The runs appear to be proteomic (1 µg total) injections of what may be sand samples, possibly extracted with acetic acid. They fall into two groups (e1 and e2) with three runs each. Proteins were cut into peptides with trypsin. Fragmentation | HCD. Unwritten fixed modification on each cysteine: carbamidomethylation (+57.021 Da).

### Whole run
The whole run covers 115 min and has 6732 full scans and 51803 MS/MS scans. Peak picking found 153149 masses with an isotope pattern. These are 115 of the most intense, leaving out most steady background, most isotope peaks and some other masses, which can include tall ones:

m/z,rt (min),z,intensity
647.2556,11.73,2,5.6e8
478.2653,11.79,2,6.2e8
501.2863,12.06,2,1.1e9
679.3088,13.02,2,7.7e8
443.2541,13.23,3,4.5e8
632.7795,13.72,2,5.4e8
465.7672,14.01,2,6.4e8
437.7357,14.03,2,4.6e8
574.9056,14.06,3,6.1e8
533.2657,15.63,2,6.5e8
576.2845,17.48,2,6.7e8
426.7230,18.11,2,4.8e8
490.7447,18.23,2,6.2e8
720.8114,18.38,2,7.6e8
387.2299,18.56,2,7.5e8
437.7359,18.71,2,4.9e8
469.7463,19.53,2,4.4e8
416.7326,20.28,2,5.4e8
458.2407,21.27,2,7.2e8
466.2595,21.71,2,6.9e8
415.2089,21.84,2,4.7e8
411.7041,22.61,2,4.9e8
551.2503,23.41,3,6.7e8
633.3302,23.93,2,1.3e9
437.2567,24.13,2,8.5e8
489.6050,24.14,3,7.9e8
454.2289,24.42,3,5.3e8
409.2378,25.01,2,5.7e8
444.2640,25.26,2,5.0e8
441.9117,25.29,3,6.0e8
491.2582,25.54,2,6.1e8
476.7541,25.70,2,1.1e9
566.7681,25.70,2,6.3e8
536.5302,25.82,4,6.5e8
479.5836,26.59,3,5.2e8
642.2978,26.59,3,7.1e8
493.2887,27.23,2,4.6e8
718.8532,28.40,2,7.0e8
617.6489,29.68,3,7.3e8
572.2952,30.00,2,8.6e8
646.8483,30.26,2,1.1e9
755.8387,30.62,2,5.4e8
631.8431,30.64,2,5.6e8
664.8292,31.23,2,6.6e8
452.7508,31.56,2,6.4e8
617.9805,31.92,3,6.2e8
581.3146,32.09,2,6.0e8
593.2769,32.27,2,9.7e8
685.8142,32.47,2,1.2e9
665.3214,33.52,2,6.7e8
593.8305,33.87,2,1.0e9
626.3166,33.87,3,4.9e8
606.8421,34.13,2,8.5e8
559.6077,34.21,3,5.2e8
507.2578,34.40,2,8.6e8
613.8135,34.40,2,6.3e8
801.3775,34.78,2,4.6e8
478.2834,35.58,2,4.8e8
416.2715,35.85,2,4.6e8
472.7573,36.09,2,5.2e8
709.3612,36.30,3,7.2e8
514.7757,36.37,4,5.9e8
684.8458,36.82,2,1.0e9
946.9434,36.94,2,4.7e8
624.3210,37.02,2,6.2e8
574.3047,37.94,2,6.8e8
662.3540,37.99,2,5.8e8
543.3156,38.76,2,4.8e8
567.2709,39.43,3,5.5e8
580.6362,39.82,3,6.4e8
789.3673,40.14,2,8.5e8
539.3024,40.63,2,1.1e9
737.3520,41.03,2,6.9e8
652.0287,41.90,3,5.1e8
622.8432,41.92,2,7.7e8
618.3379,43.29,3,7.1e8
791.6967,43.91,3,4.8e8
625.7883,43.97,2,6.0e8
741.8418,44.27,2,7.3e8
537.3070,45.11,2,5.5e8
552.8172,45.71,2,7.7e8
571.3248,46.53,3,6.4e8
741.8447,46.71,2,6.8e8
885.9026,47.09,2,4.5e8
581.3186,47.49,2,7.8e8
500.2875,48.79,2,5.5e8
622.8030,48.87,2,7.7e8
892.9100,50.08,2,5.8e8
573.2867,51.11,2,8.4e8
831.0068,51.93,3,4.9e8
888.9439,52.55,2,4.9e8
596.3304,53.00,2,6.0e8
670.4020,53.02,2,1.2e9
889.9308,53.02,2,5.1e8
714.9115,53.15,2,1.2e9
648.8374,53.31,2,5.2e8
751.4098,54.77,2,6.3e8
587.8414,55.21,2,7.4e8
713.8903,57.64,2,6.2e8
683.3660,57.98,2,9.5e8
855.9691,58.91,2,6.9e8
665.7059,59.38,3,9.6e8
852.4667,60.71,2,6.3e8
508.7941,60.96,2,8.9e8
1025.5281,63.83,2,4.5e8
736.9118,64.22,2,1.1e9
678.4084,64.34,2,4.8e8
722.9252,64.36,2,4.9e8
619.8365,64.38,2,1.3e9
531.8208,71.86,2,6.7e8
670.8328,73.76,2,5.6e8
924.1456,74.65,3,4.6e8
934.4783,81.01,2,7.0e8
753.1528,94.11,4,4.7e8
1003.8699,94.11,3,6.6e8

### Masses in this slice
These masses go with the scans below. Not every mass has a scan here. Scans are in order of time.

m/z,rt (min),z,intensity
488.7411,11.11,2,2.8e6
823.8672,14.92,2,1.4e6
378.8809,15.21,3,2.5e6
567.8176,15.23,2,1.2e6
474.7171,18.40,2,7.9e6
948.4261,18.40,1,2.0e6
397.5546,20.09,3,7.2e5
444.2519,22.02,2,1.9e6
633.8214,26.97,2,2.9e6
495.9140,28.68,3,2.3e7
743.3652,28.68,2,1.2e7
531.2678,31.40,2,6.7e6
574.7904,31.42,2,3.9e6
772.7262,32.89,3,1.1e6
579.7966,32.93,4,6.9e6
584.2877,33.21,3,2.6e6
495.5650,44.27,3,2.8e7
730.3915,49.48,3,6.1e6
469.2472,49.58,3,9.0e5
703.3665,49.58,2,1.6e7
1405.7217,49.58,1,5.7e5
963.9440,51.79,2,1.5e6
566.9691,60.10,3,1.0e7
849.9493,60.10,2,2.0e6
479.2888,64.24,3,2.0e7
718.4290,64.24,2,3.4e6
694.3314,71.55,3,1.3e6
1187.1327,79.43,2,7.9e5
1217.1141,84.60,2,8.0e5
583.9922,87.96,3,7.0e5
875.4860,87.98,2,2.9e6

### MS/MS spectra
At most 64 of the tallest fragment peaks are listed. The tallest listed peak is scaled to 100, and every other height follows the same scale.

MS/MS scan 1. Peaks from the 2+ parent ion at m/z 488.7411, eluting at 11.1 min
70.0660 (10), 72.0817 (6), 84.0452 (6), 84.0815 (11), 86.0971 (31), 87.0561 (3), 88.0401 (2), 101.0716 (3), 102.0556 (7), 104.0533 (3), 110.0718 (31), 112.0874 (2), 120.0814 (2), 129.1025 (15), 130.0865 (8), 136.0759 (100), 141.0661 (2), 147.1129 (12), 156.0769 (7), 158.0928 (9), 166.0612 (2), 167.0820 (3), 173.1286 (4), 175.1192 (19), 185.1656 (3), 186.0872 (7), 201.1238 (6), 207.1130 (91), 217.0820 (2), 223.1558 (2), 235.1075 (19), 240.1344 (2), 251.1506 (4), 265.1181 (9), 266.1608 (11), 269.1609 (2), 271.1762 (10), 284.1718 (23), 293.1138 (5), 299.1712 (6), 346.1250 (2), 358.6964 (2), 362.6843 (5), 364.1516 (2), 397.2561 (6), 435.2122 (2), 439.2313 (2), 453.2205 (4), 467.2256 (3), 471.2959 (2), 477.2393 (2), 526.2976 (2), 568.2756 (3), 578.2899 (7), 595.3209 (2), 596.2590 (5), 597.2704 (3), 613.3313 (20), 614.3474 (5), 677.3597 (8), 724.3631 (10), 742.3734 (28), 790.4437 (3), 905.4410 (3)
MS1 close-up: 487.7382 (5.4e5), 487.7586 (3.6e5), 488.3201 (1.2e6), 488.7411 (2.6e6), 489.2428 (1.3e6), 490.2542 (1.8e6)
Explained peaks: [(147.11, "y1 +K"), (284.17, "y2 +H"), (397.26, "y3 +L"), (526.30, "y4 +E"), (613.33, "y5 +S"), (742.37, "y6 +E"), (905.44, "y7 +Y"), (453.22, "y7++"), (235.11, "b2 +AY"), (364.15, "b3 +E"), (129.10, "y1-H2O"), (130.09, "y1-NH3"), (266.16, "y2-H2O"), (595.32, "y5-H2O"), (724.36, "y6-H2O"), (362.68, "y6-H2O++"), (207.11, "a2"), (217.08, "internal ES"), (223.16, "internal LH-CO"), (251.15, "internal LH"), (265.12, "internal YE-CO"), (293.11, "internal YE"), (346.13, "internal ESE"), (467.23, "internal SELH"), (84.05, "imm E-H2O"), (84.08, "imm K-NH3"), (86.10, "imm L/I"), (102.06, "imm E"), (110.07, "imm H"), (136.08, "imm Y")]
Putative peptide: AYESELHK
Certainty: almost certain

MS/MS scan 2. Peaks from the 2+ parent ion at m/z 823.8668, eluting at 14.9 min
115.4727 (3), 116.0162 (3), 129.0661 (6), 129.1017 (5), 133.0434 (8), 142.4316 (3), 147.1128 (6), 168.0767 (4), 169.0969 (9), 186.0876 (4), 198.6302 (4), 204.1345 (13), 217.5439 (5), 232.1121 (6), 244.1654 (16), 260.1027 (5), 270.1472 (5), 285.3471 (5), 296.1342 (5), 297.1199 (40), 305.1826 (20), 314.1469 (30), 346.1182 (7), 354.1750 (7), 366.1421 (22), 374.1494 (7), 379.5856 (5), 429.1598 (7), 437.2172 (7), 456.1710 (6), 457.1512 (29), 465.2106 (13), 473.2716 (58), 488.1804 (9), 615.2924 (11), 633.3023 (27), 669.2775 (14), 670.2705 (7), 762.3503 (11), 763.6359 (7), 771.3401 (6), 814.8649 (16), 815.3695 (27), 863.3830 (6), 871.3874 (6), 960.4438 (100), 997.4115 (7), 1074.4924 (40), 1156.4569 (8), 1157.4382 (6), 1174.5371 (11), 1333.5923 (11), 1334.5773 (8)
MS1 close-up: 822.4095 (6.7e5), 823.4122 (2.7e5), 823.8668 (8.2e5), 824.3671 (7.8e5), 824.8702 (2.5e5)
Explained peaks: [(147.11, "y1 +K"), (204.13, "y2 +G"), (305.18, "y3 +T"), (473.27, "y5 +PA"), (633.30, "y6 +C"), (762.35, "y7 +E"), (863.38, "y8 +T"), (960.44, "y9 +P"), (1074.49, "y10 +N"), (1333.59, "y12 +CV"), (186.09, "b2 +QG"), (314.15, "b3 +Q"), (129.10, "y1-H2O"), (615.29, "y6-H2O"), (168.08, "b2-H2O"), (296.13, "b3-H2O"), (297.12, "b3-NH3"), (456.17, "b4-H2O"), (457.15, "b4-NH3"), (669.28, "b6-H2O"), (670.27, "b6-NH3"), (997.41, "b9-NH3"), (1156.46, "b10-H2O"), (1157.44, "b10-NH3"), (814.86, "p-H2O++"), (169.10, "internal PA"), (270.15, "internal PAT"), (346.12, "internal GQC"), (374.15, "internal CVN"), (488.18, "internal PTEC"), (133.04, "imm C(cam)"), (815.37, "p-H2O++ iso1")]
Putative peptide: QGQCVNPTECPATGK
Certainty: almost certain

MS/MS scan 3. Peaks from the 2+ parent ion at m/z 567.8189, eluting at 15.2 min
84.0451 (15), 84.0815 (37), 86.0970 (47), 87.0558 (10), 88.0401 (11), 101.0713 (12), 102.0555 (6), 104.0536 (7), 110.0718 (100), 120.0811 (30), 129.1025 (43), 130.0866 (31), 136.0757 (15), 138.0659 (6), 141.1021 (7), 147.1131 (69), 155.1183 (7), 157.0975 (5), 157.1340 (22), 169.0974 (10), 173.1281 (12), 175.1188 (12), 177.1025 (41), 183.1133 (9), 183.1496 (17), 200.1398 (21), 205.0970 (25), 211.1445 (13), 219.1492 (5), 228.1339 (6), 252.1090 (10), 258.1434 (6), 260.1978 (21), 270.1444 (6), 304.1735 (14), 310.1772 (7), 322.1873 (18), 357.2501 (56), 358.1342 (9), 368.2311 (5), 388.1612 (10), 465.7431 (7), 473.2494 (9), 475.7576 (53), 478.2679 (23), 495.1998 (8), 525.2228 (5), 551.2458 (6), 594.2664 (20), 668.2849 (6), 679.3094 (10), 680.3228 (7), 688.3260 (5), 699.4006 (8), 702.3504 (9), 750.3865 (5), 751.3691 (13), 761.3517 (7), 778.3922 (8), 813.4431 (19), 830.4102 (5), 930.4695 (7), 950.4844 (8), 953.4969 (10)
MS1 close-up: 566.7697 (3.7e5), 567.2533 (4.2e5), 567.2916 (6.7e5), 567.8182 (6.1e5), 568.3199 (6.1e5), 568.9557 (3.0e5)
Explained peaks: [(147.11, "y1 +K"), (260.20, "y2 +L"), (357.25, "y3 +P"), (699.40, "y6 +DQV"), (813.44, "y7 +N"), (475.76, "y8++ +H"), (322.19, "b3 +ALH"), (679.31, "b6 +NDQ"), (778.39, "b7 +V"), (129.10, "y1-H2O"), (130.09, "y1-NH3"), (304.17, "b3-H2O"), (761.35, "b7-NH3"), (157.13, "a2"), (750.39, "a7"), (183.15, "internal PL-CO"), (200.14, "internal QV-CO"), (211.14, "internal PL"), (228.13, "internal QV"), (252.11, "internal HN"), (358.13, "internal NDQ"), (84.05, "imm Q-NH3"), (84.08, "imm K-NH3"), (86.10, "imm L/I"), (87.06, "imm N"), (88.04, "imm D"), (101.07, "imm Q"), (110.07, "imm H")]
Putative peptide: ALHNDQVPLK
Certainty: almost certain

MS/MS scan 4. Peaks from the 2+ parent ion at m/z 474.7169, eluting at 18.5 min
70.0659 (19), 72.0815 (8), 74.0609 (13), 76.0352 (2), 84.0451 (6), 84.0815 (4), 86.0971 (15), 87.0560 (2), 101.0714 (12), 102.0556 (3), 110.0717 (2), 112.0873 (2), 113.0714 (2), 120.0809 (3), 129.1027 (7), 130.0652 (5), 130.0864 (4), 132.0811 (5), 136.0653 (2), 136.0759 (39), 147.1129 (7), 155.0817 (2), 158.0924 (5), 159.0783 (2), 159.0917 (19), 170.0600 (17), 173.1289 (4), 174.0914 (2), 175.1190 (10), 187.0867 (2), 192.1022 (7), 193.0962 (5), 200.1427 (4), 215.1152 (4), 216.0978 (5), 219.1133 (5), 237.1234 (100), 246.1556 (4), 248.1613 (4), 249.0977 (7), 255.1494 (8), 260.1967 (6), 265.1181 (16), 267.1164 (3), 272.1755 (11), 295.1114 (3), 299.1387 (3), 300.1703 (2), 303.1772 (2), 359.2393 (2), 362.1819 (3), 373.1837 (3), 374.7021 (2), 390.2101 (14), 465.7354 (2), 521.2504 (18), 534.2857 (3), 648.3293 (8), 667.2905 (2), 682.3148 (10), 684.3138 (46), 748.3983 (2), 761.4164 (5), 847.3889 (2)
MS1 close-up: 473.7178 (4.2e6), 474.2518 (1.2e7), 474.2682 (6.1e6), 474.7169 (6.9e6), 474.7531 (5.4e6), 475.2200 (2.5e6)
Explained peaks: [(175.12, "y1 +R"), (303.18, "y3 +AG"), (390.21, "y4 +S"), (521.25, "y5 +M"), (684.31, "y6 +Y"), (265.12, "b2 +TY"), (158.09, "y1-NH3"), (215.12, "y2-NH3"), (373.18, "y4-NH3"), (667.29, "y6-NH3"), (74.06, "a1"), (237.12, "a2"), (159.08, "internal SA"), (216.10, "internal SAG"), (267.12, "internal YM-CO"), (295.11, "internal YM"), (112.09, "imm R-NH3"), (136.08, "imm Y")]
Putative peptide: TYYMSAGR
Certainty: almost certain

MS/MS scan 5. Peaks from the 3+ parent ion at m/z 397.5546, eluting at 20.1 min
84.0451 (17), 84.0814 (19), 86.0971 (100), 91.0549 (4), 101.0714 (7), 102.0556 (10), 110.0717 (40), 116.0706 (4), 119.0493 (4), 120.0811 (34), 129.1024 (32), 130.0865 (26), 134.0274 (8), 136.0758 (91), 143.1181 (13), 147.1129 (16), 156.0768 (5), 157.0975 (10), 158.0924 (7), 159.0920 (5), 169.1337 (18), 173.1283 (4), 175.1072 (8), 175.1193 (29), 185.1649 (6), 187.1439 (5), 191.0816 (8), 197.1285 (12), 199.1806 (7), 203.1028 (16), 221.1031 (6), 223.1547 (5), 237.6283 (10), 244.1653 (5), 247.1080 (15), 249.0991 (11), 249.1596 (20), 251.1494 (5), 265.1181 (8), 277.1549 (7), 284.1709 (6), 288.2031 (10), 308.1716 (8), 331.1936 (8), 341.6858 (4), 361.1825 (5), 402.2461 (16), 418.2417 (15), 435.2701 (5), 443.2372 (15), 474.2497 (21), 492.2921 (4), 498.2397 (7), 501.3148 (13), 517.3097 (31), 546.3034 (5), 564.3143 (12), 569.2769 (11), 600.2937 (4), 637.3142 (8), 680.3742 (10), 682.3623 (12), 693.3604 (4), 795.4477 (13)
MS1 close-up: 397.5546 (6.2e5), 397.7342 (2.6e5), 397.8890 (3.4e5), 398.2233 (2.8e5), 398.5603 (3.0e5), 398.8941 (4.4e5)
Explained peaks: [(147.11, "y1 +K"), (284.17, "y2 +H"), (600.29, "y5 +GQM"), (308.17, "b3 +GIH"), (492.29, "b5 +IA"), (129.10, "y1-H2O"), (130.09, "y1-NH3"), (143.12, "a2"), (435.27, "internal IHIA"), (84.05, "imm Q-NH3"), (84.08, "imm K-NH3"), (86.10, "imm L/I"), (101.07, "imm Q"), (110.07, "imm H")]
Putative peptide: GIHIAVGQMHK
Certainty: almost certain

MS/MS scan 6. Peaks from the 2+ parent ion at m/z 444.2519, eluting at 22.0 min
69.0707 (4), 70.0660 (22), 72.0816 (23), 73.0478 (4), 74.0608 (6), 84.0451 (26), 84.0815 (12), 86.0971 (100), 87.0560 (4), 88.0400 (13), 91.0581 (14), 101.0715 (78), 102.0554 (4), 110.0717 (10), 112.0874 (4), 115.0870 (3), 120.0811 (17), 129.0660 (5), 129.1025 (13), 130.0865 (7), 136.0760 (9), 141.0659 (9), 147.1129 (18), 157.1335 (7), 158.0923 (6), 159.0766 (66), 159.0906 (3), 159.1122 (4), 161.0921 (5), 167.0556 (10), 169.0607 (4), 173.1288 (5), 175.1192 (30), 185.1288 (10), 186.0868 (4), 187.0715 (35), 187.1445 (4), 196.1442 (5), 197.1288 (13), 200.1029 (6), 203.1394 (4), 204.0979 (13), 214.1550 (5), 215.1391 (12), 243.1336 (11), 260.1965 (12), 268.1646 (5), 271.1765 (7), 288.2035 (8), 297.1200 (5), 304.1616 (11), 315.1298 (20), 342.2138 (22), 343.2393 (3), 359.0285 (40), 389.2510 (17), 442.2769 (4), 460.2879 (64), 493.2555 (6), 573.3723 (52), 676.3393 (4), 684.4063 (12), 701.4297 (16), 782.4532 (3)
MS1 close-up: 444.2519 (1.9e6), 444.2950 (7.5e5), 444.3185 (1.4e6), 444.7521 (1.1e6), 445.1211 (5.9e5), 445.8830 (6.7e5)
Explained peaks: [(175.12, "y1 +R"), (288.20, "y2 +L"), (389.25, "y3 +T"), (460.29, "y4 +A"), (573.37, "y5 +I"), (701.43, "y6 +Q"), (187.07, "b2 +DA"), (315.13, "b3 +Q"), (158.09, "y1-NH3"), (271.18, "y2-NH3"), (442.28, "y4-H2O"), (684.41, "y6-NH3"), (342.21, "y6-H2O++"), (169.06, "b2-H2O"), (297.12, "b3-H2O"), (88.04, "a1"), (159.08, "a2"), (157.13, "internal IA-CO"), (185.13, "internal IA"), (187.14, "internal TL-CO"), (197.13, "internal TL-H2O"), (200.10, "internal AQ"), (215.14, "internal TL"), (74.06, "imm T"), (84.05, "imm Q-NH3"), (86.10, "imm L/I"), (101.07, "imm Q"), (112.09, "imm R-NH3")]
Putative peptide: DAQIATLR
Certainty: almost certain

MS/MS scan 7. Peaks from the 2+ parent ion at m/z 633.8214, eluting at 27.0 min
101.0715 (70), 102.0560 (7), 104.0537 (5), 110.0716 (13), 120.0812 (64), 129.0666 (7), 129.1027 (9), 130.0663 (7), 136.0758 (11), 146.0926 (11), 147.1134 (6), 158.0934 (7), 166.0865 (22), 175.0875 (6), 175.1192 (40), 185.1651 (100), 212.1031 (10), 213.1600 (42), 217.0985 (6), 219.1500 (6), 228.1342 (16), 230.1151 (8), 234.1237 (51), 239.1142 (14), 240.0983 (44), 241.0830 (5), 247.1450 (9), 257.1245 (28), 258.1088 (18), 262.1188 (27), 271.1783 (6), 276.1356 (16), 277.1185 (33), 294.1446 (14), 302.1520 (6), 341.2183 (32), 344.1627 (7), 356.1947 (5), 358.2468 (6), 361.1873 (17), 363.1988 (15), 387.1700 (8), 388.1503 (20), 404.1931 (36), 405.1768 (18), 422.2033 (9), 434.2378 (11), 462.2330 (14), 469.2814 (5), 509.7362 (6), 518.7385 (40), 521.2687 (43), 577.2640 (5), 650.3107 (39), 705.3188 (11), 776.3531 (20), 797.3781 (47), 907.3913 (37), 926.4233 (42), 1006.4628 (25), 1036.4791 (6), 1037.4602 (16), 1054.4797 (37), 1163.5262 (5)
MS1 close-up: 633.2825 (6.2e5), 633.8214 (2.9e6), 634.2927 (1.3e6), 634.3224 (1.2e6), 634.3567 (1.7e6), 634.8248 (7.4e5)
Explained peaks: [(175.12, "y1 +R"), (363.20, "y3 +ST"), (434.24, "y4 +A"), (521.27, "y5 +S"), (650.31, "y6 +E"), (797.38, "y7 +F"), (926.42, "y8 +Q[Deamidated]"), (1054.48, "y9 +Q"), (213.16, "b2 +LV"), (341.22, "b3 +Q"), (158.09, "y1-NH3"), (1036.48, "y9-H2O"), (1037.46, "y9-NH3"), (518.74, "y9-H2O++"), (185.17, "a2"), (228.13, "internal VQ"), (230.12, "internal QQ[Deamidated]-CO"), (258.11, "internal QQ[Deamidated]"), (277.12, "internal Q[Deamidated]F"), (405.18, "internal QQ[Deamidated]F"), (101.07, "imm Q"), (102.06, "imm E"), (120.08, "imm F")]
Putative peptide: LVQQ[Deamidated]FESASTR
Certainty: almost certain

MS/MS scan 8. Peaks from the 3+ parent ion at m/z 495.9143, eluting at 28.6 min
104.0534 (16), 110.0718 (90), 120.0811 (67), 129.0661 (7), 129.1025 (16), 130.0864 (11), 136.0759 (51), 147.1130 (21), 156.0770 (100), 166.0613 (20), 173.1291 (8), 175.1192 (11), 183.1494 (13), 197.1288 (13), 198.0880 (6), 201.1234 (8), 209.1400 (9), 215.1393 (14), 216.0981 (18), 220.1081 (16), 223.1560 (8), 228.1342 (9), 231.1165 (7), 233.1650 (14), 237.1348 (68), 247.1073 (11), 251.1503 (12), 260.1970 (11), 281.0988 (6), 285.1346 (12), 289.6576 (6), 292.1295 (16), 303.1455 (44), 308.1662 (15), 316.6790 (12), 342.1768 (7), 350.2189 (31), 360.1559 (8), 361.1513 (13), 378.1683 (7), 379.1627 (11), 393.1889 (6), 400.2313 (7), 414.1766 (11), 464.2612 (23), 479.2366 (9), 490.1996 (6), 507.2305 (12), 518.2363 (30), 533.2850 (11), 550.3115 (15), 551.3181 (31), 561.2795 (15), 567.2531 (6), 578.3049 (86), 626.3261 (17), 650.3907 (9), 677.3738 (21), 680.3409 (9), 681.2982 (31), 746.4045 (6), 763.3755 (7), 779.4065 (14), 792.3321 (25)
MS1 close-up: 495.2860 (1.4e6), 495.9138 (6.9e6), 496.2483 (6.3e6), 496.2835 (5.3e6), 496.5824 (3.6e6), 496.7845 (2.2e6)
Explained peaks: [(156.08, "y1 +H"), (303.15, "y2 +F"), (518.24, "y4 +SQ"), (681.30, "y5 +Y"), (237.13, "b2 +VH"), (350.22, "b3 +I"), (464.26, "b4 +N"), (578.30, "b5 +N"), (289.66, "b5++"), (677.37, "b6 +V"), (285.13, "y2-H2O"), (414.18, "y3-NH3"), (792.33, "y6-NH3"), (561.28, "b5-NH3"), (209.14, "a2"), (550.31, "a5"), (198.09, "internal SQ-H2O"), (216.10, "internal SQ"), (223.16, "internal HI-CO"), (228.13, "internal IN"), (251.15, "internal HI"), (292.13, "internal QY"), (342.18, "internal INN"), (361.15, "internal QYS-H2O"), (379.16, "internal QYS"), (479.24, "internal HINN"), (110.07, "imm H"), (120.08, "imm F"), (136.08, "imm Y")]
Putative peptide: VHINNVQYSQFH
Certainty: almost certain

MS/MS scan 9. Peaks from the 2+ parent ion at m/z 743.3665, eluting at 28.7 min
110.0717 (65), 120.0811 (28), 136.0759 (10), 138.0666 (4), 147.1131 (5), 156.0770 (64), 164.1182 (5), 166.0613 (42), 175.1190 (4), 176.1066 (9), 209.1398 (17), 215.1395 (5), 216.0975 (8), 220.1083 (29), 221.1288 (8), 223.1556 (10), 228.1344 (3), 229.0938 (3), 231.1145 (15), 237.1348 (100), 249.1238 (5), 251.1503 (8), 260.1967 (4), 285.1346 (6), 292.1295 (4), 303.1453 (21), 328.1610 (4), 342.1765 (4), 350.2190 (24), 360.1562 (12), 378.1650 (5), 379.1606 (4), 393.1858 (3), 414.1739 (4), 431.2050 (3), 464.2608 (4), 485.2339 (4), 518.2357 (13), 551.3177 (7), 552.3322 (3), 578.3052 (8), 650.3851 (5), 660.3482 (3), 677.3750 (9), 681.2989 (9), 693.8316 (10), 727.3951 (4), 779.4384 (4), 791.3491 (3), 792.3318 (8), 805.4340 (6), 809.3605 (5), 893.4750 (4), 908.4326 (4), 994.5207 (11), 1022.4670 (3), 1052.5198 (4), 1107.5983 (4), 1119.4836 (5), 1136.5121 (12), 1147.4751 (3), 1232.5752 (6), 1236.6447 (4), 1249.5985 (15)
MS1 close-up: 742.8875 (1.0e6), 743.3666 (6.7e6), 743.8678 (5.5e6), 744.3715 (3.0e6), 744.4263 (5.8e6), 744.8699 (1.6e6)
The same neutral mass as scan 8, in a different charge state and at about the same time. Recurring here: that scan's b3, b4, b5, b6, y1, y2, y4 and y5.
Explained peaks: [(156.08, "y1 +H"), (303.15, "y2 +F"), (431.21, "y3 +Q"), (518.24, "y4 +S"), (681.30, "y5 +Y"), (809.36, "y6 +Q"), (908.43, "y7 +V"), (1022.47, "y8 +N"), (1136.51, "y9 +N"), (1249.60, "y10 +I"), (693.83, "y11++ +H"), (237.13, "b2 +VH"), (350.22, "b3 +I"), (464.26, "b4 +N"), (578.31, "b5 +N"), (677.38, "b6 +V"), (805.43, "b7 +Q"), (138.07, "y1-H2O"), (285.13, "y2-H2O"), (414.17, "y3-NH3"), (791.35, "y6-H2O"), (792.33, "y6-NH3"), (1119.48, "y9-NH3"), (1232.58, "y10-NH3"), (660.35, "b6-NH3"), (209.14, "a2"), (216.10, "internal SQ"), (223.16, "internal HI-CO"), (228.13, "internal IN"), (229.09, "internal NN"), (251.15, "internal HI"), (292.13, "internal QY"), (328.16, "internal NNV"), (342.18, "internal INN"), (379.16, "internal QYS"), (110.07, "imm H"), (120.08, "imm F"), (136.08, "imm Y")]
Putative peptide: VHINNVQYSQFH
Certainty: almost certain
Likely interfering peptide: FTEITNEVSGFIK, charge 2, m/z 742.89; its peaks: y1 147.11, b2 249.12, y2 260.20, b3 378.17, y5 551.32, y6 650.39, y8 893.48, y9 994.52, y10 1107.60, y11 1236.64

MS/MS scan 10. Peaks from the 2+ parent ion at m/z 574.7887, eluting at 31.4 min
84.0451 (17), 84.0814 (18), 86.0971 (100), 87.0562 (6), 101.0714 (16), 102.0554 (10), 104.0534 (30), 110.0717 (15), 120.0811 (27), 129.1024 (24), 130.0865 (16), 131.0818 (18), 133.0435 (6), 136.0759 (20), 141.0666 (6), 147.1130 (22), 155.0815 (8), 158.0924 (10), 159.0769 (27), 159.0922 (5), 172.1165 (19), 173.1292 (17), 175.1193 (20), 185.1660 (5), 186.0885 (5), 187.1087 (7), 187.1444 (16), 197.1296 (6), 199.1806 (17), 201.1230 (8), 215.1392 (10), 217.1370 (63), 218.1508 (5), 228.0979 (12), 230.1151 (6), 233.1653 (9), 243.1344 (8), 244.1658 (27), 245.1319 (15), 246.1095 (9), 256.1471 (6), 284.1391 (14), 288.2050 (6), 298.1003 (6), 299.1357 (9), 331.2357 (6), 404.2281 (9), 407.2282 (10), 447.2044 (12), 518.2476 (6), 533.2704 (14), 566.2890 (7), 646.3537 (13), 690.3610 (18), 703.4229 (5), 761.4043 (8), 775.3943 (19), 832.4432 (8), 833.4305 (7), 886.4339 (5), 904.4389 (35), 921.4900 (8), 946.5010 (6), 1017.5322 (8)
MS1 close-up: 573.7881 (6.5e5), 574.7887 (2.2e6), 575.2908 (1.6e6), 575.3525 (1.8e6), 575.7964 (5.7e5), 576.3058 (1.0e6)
Explained peaks: [(147.11, "y1 +K"), (244.17, "y2 +P"), (407.23, "y3 +Y"), (690.36, "y5 +PW"), (761.40, "y6 +A"), (832.44, "y7 +A"), (159.08, "b2 +TG"), (246.11, "b3 +S"), (129.10, "y1-H2O"), (130.09, "y1-NH3"), (141.07, "b2-H2O"), (228.10, "b3-H2O"), (299.14, "b4-H2O"), (131.08, "a2"), (230.12, "internal SAA"), (447.20, "internal PWY"), (84.08, "imm K-NH3"), (136.08, "imm Y"), (159.09, "imm W")]
Putative peptide: TGSAAAPWYPK
Certainty: highly likely

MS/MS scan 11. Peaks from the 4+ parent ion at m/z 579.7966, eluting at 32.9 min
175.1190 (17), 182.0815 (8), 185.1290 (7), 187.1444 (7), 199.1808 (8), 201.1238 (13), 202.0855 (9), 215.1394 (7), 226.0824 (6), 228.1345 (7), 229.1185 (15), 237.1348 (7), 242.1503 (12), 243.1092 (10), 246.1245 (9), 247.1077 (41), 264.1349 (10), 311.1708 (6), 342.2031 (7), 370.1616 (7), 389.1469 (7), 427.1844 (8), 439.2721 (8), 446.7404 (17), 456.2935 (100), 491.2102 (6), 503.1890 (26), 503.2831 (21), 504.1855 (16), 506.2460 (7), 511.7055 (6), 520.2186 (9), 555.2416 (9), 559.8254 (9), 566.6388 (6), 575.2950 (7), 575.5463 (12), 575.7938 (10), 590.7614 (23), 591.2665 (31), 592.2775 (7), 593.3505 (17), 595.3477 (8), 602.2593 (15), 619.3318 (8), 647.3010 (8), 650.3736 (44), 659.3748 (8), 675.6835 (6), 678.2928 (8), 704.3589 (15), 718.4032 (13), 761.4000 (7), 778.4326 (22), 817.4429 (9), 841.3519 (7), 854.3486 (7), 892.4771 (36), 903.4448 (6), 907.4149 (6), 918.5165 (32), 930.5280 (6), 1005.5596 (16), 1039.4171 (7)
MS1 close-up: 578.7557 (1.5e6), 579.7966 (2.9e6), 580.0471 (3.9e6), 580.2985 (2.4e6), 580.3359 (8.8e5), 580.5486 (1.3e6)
Explained peaks: [(175.12, "y1 +R"), (456.29, "y4 +PAI"), (593.35, "y5 +H"), (650.37, "y6 +G"), (778.43, "y7 +Q"), (892.48, "y8 +N"), (446.74, "y8++"), (1005.56, "y9 +L"), (503.28, "y9++"), (559.83, "y10++ +L"), (595.35, "y11++ +A"), (659.37, "y13++ +GA"), (675.68, "y19+++"), (761.40, "y7-NH3"), (389.15, "b3-NH3"), (503.19, "b4-H2O"), (602.26, "b5-H2O"), (370.16, "b6-H2O++"), (854.35, "b7-NH3"), (427.18, "b7-H2O++"), (491.21, "b8-H2O++"), (1039.42, "b9-NH3"), (520.22, "b9-NH3++"), (555.24, "b10-H2O++"), (590.76, "b11-H2O++"), (647.30, "b12-H2O++"), (264.13, "a2"), (575.30, "p-H2O++++"), (185.13, "internal AL"), (228.13, "internal LN"), (237.13, "internal VH"), (243.11, "internal NQ"), (575.55, "p-H2O++++ iso1"), (575.79, "p-H2O++++ iso2"), (591.27, "b11-H2O++ iso1")]
Putative peptide: QYNDVHNQGAALLNQGHPAIR
Certainty: almost certain

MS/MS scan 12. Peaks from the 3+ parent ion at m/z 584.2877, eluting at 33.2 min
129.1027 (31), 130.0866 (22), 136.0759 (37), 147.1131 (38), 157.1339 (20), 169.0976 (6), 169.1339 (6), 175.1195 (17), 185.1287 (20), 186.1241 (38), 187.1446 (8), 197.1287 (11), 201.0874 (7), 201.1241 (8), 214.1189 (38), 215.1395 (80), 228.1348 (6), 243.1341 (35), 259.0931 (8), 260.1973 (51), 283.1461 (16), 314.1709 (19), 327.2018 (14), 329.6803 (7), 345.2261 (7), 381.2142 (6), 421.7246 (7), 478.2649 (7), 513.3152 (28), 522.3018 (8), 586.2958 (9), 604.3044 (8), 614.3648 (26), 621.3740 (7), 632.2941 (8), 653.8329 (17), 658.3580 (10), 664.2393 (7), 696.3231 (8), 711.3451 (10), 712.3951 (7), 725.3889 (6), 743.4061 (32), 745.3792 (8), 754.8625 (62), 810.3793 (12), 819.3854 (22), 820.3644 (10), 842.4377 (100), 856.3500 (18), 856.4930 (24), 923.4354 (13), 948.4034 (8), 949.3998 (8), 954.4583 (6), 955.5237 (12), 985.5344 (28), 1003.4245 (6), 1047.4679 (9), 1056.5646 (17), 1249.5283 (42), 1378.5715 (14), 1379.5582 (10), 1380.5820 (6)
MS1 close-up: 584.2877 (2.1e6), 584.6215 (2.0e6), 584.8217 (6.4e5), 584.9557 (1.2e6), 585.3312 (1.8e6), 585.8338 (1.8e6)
Explained peaks: [(147.11, "y1 +K"), (260.20, "y2 +L"), (923.44, "y8"), (604.30, "y10++ +QR"), (653.83, "y11++ +V"), (711.35, "y12++ +D"), (754.86, "y13++ +S"), (819.39, "y14++ +E"), (243.13, "b2 +LE"), (129.10, "y1-H2O"), (130.09, "y1-NH3"), (810.38, "y14-H2O++"), (215.14, "a2"), (664.24, "internal PSGCFD")]
Putative peptide: LESDVQRPSGCFDLK
Certainty: almost certain

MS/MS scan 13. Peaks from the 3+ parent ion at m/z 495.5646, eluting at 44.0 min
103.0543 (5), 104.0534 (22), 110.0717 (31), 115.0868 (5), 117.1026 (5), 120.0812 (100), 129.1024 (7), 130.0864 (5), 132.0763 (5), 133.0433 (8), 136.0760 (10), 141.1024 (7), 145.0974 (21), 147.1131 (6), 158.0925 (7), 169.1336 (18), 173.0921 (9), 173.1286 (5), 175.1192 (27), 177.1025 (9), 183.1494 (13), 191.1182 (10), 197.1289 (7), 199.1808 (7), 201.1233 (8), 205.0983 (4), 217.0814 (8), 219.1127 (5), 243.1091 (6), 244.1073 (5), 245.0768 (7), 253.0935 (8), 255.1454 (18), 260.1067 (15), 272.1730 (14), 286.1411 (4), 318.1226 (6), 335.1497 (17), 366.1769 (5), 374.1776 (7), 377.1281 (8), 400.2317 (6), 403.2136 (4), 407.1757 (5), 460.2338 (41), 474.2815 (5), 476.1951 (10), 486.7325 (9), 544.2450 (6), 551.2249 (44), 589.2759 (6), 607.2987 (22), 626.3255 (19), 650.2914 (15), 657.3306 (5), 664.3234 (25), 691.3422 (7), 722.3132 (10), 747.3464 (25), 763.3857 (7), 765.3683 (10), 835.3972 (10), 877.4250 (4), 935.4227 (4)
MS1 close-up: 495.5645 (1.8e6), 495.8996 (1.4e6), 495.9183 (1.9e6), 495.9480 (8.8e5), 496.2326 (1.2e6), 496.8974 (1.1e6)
Explained peaks: [(175.12, "y1 +R"), (272.17, "y2 +P"), (403.21, "y3 +M"), (460.23, "y4 +G"), (607.30, "y5 +F"), (664.32, "y6 +G"), (765.37, "y7 +T"), (219.11, "b2 +FA"), (589.28, "b6"), (158.09, "y1-NH3"), (255.15, "y2-NH3"), (747.35, "y7-H2O"), (374.18, "y7-H2O++"), (935.42, "y9-H2O"), (191.12, "a2"), (177.10, "internal GF-CO"), (205.10, "internal GF"), (243.11, "internal NQ"), (260.11, "internal AGM"), (104.05, "imm M"), (120.08, "imm F")]
Putative peptide: FANQAGMTGFGMPR
Certainty: almost certain

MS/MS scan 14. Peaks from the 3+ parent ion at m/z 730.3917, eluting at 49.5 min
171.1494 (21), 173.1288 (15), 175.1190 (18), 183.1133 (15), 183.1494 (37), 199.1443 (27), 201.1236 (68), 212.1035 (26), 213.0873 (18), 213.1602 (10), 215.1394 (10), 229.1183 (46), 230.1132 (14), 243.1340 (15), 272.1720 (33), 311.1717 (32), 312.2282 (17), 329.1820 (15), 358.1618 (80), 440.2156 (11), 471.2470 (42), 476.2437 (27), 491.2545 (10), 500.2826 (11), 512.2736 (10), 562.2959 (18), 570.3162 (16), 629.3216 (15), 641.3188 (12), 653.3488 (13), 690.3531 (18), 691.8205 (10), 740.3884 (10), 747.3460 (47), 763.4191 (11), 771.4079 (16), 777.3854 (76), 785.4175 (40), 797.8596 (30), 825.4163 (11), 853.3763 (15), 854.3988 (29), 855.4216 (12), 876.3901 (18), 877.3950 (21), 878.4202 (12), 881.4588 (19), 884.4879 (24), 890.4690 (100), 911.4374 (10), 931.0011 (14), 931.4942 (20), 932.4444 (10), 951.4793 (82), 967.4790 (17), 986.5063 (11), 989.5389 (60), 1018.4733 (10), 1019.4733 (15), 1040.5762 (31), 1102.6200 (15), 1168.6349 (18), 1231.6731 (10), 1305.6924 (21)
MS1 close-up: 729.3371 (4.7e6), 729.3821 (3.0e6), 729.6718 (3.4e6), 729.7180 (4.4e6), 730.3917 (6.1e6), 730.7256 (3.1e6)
Explained peaks: [(175.12, "y1 +R"), (272.17, "y2 +P"), (500.28, "y4 +VE"), (629.32, "y5 +E"), (1040.58, "y10"), (1168.63, "y11 +Q"), (881.46, "y16++"), (931.00, "y17++ +V"), (201.12, "b2 +VT"), (329.18, "b3 +Q"), (785.42, "b7"), (884.49, "b8 +V"), (1305.69, "b12"), (653.35, "b12++"), (512.27, "y10-NH3++"), (986.51, "y18-NH3++"), (183.11, "b2-H2O"), (311.17, "b3-H2O"), (173.13, "a2"), (358.16, "internal LDE")]
Putative peptide: VTQVLDEVHQGVVGVEVEPR
Certainty: almost certain

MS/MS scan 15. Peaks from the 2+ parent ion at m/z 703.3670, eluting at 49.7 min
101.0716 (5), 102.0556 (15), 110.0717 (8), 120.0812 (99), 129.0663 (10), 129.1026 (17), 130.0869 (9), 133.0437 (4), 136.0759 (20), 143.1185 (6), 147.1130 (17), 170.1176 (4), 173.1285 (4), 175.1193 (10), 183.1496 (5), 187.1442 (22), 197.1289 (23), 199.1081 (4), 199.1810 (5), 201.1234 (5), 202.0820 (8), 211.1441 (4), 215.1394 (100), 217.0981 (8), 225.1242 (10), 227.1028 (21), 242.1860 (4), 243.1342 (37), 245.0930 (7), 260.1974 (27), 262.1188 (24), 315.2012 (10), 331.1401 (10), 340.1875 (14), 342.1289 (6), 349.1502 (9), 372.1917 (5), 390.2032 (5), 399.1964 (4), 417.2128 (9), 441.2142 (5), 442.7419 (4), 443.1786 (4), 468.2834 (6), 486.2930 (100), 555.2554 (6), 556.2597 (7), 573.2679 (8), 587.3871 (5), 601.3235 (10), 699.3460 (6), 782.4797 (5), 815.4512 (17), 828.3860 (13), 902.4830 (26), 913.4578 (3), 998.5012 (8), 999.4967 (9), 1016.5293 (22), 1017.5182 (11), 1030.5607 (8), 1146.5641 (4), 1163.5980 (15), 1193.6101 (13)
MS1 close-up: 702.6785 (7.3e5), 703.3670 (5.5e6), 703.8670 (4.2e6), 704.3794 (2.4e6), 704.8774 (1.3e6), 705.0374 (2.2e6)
Explained peaks: [(147.11, "y1 +K"), (260.20, "y2 +L"), (486.29, "y4 +PE"), (601.32, "y5 +D"), (815.45, "y7 +IT"), (902.48, "y8 +S"), (1016.53, "y9 +N"), (1163.60, "y10 +F"), (243.13, "b2 +EI"), (390.20, "b3 +F"), (129.10, "y1-H2O"), (130.09, "y1-NH3"), (242.19, "y2-H2O"), (468.28, "y4-H2O"), (442.74, "y8-H2O++"), (1146.56, "y10-NH3"), (225.12, "b2-H2O"), (372.19, "b3-H2O"), (573.27, "b5-H2O"), (102.06, "a1"), (215.14, "a2"), (173.13, "internal SI-CO"), (199.11, "internal PE-CO"), (201.12, "internal SI"), (202.08, "internal NS"), (227.10, "internal PE"), (262.12, "internal FN"), (331.14, "internal FNS-H2O"), (340.19, "internal PEL"), (342.13, "internal DPE"), (349.15, "internal FNS"), (443.18, "internal TDPE"), (120.08, "imm F")]
Putative peptide: EIFNSITDPELK
Certainty: almost certain

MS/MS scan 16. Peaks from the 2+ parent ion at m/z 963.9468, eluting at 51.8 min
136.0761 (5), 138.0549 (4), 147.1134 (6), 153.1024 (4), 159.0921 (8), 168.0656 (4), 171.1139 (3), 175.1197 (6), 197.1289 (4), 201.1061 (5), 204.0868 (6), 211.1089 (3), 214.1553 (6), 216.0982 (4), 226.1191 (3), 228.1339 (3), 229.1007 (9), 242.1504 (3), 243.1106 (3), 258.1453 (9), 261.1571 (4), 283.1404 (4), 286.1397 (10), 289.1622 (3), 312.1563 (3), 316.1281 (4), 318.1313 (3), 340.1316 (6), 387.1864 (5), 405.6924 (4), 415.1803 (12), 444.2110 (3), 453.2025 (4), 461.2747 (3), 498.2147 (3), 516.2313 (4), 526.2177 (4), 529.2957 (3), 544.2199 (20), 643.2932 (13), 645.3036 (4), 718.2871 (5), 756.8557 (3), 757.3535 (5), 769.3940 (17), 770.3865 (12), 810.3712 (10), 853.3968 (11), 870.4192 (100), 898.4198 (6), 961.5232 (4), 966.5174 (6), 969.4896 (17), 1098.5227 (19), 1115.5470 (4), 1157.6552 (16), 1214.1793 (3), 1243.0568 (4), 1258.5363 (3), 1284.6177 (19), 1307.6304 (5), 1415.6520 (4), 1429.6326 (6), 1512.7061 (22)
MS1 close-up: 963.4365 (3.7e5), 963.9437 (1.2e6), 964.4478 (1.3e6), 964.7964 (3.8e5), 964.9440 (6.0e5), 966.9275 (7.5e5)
Explained peaks: [(175.12, "y1 +R"), (289.16, "y3 +GG"), (645.30, "y6 +NQN"), (870.42, "y8 +PQ"), (969.49, "y9 +V"), (1098.52, "y10 +E"), (1284.62, "y11 +W"), (1415.65, "y12 +M"), (1512.71, "y13 +P"), (756.86, "y13++"), (286.14, "b3 +DGI"), (415.18, "b4 +E"), (853.40, "y8-NH3"), (258.15, "a3"), (387.19, "a4"), (171.11, "internal GI"), (197.13, "internal VP"), (201.11, "internal PM-CO"), (226.12, "internal PQ"), (229.10, "internal PM"), (243.11, "internal QN"), (316.13, "internal WE"), (544.22, "internal EPMW"), (643.29, "internal PMWEV"), (159.09, "imm W"), (757.35, "y13++ iso1")]
Putative peptide: DGIEPMWEVPQNQNGGR
Certainty: almost certain

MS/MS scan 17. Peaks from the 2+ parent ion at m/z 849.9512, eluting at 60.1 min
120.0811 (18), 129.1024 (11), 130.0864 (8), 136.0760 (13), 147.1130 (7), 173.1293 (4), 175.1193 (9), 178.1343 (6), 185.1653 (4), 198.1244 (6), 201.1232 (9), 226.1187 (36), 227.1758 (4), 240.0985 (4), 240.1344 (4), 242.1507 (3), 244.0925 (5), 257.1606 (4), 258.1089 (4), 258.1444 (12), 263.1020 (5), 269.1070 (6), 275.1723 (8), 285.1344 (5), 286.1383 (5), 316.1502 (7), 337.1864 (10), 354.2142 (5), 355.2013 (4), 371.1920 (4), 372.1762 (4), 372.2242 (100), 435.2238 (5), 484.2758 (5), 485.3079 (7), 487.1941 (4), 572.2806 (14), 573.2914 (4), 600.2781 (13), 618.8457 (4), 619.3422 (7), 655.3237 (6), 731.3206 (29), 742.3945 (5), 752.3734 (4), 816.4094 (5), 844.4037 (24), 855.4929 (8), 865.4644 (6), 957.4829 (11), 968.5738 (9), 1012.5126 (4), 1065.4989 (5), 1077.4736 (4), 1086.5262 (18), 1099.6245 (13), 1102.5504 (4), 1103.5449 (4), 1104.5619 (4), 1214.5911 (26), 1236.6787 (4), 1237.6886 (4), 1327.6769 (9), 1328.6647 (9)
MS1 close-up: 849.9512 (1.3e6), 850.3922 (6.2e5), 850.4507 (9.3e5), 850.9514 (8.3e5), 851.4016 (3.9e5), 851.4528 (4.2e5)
Explained peaks: [(147.11, "y1 +K"), (275.17, "y2 +Q"), (372.22, "y3 +P"), (485.31, "y4 +I"), (855.49, "y7 +LEQ"), (968.57, "y8 +L"), (1099.62, "y9 +M"), (1236.68, "y10 +H"), (618.85, "y10++"), (201.12, "b2 +LS"), (316.15, "b3 +D"), (600.28, "b5 +FH"), (731.32, "b6 +M"), (844.40, "b7 +L"), (957.48, "b8 +L"), (1086.53, "b9 +E"), (1214.59, "b10 +Q"), (1327.68, "b11 +I"), (129.10, "y1-H2O"), (130.09, "y1-NH3"), (257.16, "y2-H2O"), (258.14, "y2-NH3"), (354.21, "y3-H2O"), (355.20, "y3-NH3"), (173.13, "a2"), (572.28, "a5"), (816.41, "a7"), (198.12, "internal PQ-CO"), (226.12, "internal PQ"), (227.18, "internal LL"), (240.10, "internal EQ-H2O"), (242.15, "internal QI"), (258.11, "internal EQ"), (263.10, "internal DF"), (269.11, "internal HM"), (285.13, "internal FH"), (371.19, "internal LEQ"), (484.28, "internal LLEQ"), (487.19, "internal SDFH"), (120.08, "imm F"), (619.34, "y10++ iso1"), (1237.69, "y10 iso1")]
Putative peptide: LSDFHMLLEQIPQK
Certainty: almost certain

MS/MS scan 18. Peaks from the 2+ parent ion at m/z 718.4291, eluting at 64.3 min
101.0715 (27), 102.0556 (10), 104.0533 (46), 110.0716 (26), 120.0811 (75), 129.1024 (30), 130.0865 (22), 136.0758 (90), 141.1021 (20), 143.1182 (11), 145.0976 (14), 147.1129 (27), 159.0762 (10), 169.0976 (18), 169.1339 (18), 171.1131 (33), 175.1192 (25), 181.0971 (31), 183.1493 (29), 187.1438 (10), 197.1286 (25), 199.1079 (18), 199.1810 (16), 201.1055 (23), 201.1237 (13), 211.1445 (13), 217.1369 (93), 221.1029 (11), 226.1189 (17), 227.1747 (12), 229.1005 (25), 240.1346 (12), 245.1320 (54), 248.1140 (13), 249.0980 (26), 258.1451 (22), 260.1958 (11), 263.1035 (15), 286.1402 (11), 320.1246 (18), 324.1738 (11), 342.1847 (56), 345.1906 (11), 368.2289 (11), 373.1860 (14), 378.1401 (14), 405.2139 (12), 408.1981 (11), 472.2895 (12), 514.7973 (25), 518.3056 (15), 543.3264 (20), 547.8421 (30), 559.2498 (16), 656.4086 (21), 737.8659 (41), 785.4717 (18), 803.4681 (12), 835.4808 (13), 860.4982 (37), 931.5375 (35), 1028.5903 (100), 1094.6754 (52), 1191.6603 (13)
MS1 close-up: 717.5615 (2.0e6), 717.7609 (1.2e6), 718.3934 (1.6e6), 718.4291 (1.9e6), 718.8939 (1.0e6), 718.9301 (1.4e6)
Explained peaks: [(147.11, "y1 +K"), (260.20, "y2 +L"), (785.47, "y7"), (1094.68, "y10 +PVI"), (547.84, "y10++"), (229.10, "b2 +MP"), (342.18, "b3 +I"), (129.10, "y1-H2O"), (130.09, "y1-NH3"), (324.17, "b3-H2O"), (201.11, "a2"), (518.31, "internal PVIHA"), (104.05, "imm M"), (110.07, "imm H"), (120.08, "imm F")]
Putative peptide: MPIPVIHAFGILK
Certainty: highly likely
Likely interfering peptide: MLYPAGFLASPIR, charge 2, m/z 718.39; its peaks: y1 175.12, b2 245.13, b3 408.20, y4 472.29, y5 543.33, y6 656.41, y8 860.50, y9 931.54, y10 1028.59, y11 1191.66

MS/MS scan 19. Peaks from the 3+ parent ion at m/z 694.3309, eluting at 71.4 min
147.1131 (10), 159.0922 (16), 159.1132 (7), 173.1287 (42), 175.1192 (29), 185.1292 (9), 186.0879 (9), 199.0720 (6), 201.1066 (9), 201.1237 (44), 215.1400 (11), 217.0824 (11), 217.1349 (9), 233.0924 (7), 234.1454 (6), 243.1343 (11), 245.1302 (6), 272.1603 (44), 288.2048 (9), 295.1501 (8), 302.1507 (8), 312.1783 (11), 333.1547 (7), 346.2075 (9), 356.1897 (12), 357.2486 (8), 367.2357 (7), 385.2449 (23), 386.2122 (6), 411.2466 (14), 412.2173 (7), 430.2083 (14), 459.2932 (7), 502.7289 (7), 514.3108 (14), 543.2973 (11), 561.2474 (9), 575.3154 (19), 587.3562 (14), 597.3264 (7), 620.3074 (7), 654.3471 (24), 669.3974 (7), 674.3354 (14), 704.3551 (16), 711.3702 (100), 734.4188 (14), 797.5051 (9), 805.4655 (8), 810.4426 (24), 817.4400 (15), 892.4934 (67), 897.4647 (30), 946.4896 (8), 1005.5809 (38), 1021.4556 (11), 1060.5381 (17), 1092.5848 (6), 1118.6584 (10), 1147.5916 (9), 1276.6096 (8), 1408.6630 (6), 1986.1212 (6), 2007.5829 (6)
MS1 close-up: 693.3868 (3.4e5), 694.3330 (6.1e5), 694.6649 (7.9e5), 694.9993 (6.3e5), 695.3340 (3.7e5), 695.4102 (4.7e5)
Explained peaks: [(175.12, "y1 +R"), (312.18, "y2 +H"), (411.25, "y3 +V"), (597.33, "y4 +W"), (654.35, "y5 +G"), (711.37, "y6 +G"), (356.19, "y6++"), (810.44, "y7 +V"), (897.46, "y8 +S"), (1060.54, "y9 +Y"), (1276.61, "y11 +SE"), (561.25, "b5"), (674.34, "b6 +L"), (1021.46, "b9 +MSE"), (295.15, "y2-NH3"), (201.11, "a2"), (302.15, "internal PFG"), (333.15, "internal FGQ"), (430.21, "internal PFGQ"), (543.30, "internal PFGQL"), (159.09, "imm W")]
Putative peptide: MPFGQLMSEYSVGGWVHR
Certainty: almost certain

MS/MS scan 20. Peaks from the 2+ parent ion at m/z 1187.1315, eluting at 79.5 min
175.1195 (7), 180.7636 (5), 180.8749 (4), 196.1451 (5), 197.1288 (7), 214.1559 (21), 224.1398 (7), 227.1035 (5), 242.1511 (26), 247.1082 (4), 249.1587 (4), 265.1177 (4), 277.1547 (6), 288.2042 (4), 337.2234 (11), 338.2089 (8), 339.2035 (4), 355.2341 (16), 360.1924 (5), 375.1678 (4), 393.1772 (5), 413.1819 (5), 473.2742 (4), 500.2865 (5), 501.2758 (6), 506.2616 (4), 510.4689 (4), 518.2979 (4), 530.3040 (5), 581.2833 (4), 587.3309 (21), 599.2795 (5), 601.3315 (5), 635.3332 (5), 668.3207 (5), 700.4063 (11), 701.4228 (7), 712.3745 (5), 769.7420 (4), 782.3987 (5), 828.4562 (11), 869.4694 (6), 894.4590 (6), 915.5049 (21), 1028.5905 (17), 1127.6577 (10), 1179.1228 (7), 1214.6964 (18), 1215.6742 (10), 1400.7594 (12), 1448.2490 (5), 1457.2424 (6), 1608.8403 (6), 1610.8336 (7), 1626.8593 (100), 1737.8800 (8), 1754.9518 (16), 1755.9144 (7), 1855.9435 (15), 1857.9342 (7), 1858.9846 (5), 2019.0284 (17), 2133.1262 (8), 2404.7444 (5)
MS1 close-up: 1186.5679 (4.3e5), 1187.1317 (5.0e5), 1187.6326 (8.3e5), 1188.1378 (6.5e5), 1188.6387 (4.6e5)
Explained peaks: [(175.12, "y1 +R"), (288.20, "y2 +L"), (530.30, "y4 +NQ"), (587.33, "y5 +G"), (700.41, "y6 +I"), (828.46, "y7 +Q"), (915.50, "y8 +S"), (1028.59, "y9 +L"), (1127.66, "y10 +V"), (1214.70, "y11 +S"), (1400.76, "y12 +W"), (1626.86, "y14 +PE"), (1754.95, "y15 +Q"), (1855.94, "y16 +T"), (2019.03, "y17 +Y"), (242.15, "b2 +QI"), (355.23, "b3 +I"), (518.30, "b4 +Y"), (1608.84, "y14-H2O"), (1737.88, "y15-NH3"), (224.14, "b2-H2O"), (337.22, "b3-H2O"), (338.21, "b3-NH3"), (500.29, "b4-H2O"), (501.28, "b4-NH3"), (601.33, "b5-H2O"), (214.16, "a2"), (227.10, "internal PE"), (247.11, "internal YT-H2O"), (249.16, "internal IY-CO"), (265.12, "internal YT"), (277.15, "internal IY"), (375.17, "internal YTQ-H2O"), (393.18, "internal YTQ"), (413.18, "internal PEW"), (506.26, "internal IYTQ"), (599.28, "internal PEWSV")]
Putative peptide: QIIYTQPEWSVLSQIGNQLR
Certainty: almost certain

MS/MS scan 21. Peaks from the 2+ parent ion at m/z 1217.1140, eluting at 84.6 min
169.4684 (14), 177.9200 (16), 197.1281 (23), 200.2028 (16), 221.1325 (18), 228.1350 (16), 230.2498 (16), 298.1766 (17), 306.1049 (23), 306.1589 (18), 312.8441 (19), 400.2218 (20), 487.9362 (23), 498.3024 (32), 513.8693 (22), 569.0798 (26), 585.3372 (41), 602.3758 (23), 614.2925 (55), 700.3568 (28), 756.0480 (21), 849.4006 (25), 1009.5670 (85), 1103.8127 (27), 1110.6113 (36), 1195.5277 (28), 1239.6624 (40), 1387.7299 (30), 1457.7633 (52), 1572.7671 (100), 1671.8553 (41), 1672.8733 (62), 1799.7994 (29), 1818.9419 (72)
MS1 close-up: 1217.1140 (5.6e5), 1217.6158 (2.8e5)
Explained peaks: [(498.30, "y4"), (585.34, "y5 +S"), (1009.57, "y9"), (1110.61, "y10 +T"), (1239.66, "y11 +E"), (1457.76, "y13 +AF"), (1572.77, "y14 +D"), (1671.86, "y15 +V"), (1818.94, "y16 +F"), (228.14, "b3 +GLG"), (614.29, "b6 +AEW")]
Putative peptide: GLGAEWFVDAFETPDIVSHITK as its M+1 isotope
Certainty: highly likely

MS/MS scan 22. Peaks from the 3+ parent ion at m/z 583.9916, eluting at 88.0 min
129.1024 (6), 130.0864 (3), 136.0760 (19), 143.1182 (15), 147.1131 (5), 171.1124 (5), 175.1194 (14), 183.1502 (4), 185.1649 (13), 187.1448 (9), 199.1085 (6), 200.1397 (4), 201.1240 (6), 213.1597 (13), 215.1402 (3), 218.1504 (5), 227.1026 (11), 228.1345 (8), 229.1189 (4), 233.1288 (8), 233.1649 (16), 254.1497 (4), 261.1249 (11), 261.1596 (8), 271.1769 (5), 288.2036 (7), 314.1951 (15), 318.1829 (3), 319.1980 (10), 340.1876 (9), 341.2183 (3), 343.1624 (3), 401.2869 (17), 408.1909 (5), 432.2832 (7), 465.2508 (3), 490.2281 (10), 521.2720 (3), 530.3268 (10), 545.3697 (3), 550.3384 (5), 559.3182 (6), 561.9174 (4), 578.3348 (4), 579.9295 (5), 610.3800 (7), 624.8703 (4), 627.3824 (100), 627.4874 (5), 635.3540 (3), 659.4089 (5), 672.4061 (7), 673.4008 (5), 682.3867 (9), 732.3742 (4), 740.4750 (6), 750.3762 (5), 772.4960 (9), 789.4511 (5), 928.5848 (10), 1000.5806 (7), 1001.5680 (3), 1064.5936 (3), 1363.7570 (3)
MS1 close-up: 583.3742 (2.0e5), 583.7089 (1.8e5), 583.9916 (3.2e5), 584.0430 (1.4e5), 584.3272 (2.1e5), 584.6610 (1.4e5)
Explained peaks: [(175.12, "y1 +R"), (288.20, "y2 +I"), (401.29, "y3 +L"), (530.33, "y4 +E"), (627.38, "y5 +P"), (314.20, "y5++"), (740.48, "y6 +I"), (1000.58, "y8 +PY"), (261.16, "b2 +FL"), (465.25, "b4 +FG"), (578.33, "b5 +I"), (635.35, "b6 +G"), (750.38, "b7 +D"), (271.18, "y2-NH3"), (732.37, "b7-H2O"), (233.16, "a2"), (550.34, "a5"), (143.12, "internal GI-CO"), (171.11, "internal GI"), (199.11, "internal PE-CO"), (227.10, "internal PE"), (228.13, "internal GIG"), (233.13, "internal PY-CO"), (261.12, "internal PY"), (318.18, "internal LFG"), (340.19, "internal IPE"), (343.16, "internal GIGD"), (136.08, "imm Y")]
Putative peptide: FLFGIGDPYIPELIR
Certainty: almost certain
Likely interfering peptide: VLVLGAGPIGVLNLITAK, charge 3, m/z 583.38; its peaks: y1 147.11, b2 213.16, y2 218.15, y3 319.20, y4 432.28, y5 545.37, y6 659.41, y7 772.50, y9 928.58

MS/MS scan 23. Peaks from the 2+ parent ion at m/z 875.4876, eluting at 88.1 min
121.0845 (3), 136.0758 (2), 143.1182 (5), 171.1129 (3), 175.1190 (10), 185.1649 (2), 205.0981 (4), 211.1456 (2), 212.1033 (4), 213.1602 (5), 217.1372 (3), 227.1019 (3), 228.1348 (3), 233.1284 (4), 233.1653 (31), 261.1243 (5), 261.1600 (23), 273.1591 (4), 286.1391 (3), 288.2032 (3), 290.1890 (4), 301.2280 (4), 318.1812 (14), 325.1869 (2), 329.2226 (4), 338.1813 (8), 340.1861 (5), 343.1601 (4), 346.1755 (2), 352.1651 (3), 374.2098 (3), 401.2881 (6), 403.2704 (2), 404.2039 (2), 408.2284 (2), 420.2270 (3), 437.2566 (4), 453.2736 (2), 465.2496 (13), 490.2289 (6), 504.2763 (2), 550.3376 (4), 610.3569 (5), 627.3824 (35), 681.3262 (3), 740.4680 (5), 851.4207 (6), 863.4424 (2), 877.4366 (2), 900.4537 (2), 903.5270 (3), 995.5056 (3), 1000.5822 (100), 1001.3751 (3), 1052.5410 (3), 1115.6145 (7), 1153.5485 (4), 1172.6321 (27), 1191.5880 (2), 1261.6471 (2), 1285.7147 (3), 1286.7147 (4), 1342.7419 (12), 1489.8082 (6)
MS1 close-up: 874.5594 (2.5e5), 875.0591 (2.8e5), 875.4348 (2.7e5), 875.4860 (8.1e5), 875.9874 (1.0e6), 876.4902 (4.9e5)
The same neutral mass as scan 22, in a different charge state and at about the same time. Shared peaks include scan 22's b2, b4, y1, y2, y3, y5, y6 and y8.
Explained peaks: [(175.12, "y1 +R"), (288.20, "y2 +I"), (401.29, "y3 +L"), (627.38, "y5 +PE"), (740.47, "y6 +I"), (903.53, "y7 +Y"), (1000.58, "y8 +P"), (1115.61, "y9 +D"), (1172.63, "y10 +G"), (1285.71, "y11 +I"), (1342.74, "y12 +G"), (1489.81, "y13 +F"), (261.16, "b2 +FL"), (408.23, "b3 +F"), (465.25, "b4 +G"), (610.36, "y5-NH3"), (233.17, "a2"), (437.26, "a4"), (143.12, "internal GI-CO"), (171.11, "internal GI"), (205.10, "internal FG"), (211.15, "internal IP"), (227.10, "internal PE"), (228.13, "internal GIG"), (233.13, "internal PY-CO"), (261.12, "internal PY"), (286.14, "internal IGD"), (318.18, "internal LFG"), (340.19, "internal IPE"), (343.16, "internal GIGD"), (374.21, "internal PYI"), (453.27, "internal IPEL"), (136.08, "imm Y"), (1286.71, "y11 iso1")]
Putative peptide: FLFGIGDPYIPELIR
Certainty: almost certain

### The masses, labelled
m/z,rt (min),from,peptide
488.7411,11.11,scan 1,AYESELHK
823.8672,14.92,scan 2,QGQCVNPTECPATGK
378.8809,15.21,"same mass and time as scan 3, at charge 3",ALHNDQVPLK
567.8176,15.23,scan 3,ALHNDQVPLK
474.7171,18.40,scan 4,TYYMSAGR
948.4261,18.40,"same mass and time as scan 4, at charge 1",TYYMSAGR
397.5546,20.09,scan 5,GIHIAVGQMHK
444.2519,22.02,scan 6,DAQIATLR
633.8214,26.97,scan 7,LVQQ[Deamidated]FESASTR
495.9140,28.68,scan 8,VHINNVQYSQFH
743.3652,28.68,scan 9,VHINNVQYSQFH
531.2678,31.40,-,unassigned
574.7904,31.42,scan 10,TGSAAAPWYPK
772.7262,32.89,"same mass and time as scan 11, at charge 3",QYNDVHNQGAALLNQGHPAIR
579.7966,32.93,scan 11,QYNDVHNQGAALLNQGHPAIR
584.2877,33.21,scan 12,LESDVQRPSGCFDLK
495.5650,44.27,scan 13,FANQAGMTGFGMPR
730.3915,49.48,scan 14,VTQVLDEVHQGVVGVEVEPR
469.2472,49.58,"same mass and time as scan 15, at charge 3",EIFNSITDPELK
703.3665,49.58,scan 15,EIFNSITDPELK
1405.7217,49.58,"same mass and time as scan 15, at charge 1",EIFNSITDPELK
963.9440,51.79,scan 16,DGIEPMWEVPQNQNGGR
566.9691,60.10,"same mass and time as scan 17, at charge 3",LSDFHMLLEQIPQK
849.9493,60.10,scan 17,LSDFHMLLEQIPQK
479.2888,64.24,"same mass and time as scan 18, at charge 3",MPIPVIHAFGILK
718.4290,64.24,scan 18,MPIPVIHAFGILK
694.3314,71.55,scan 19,MPFGQLMSEYSVGGWVHR
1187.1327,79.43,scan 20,QIIYTQPEWSVLSQIGNQLR
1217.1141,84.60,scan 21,GLGAEWFVDAFETPDIVSHITK as its M+1 isotope
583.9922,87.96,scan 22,FLFGIGDPYIPELIR
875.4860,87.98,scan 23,FLFGIGDPYIPELIR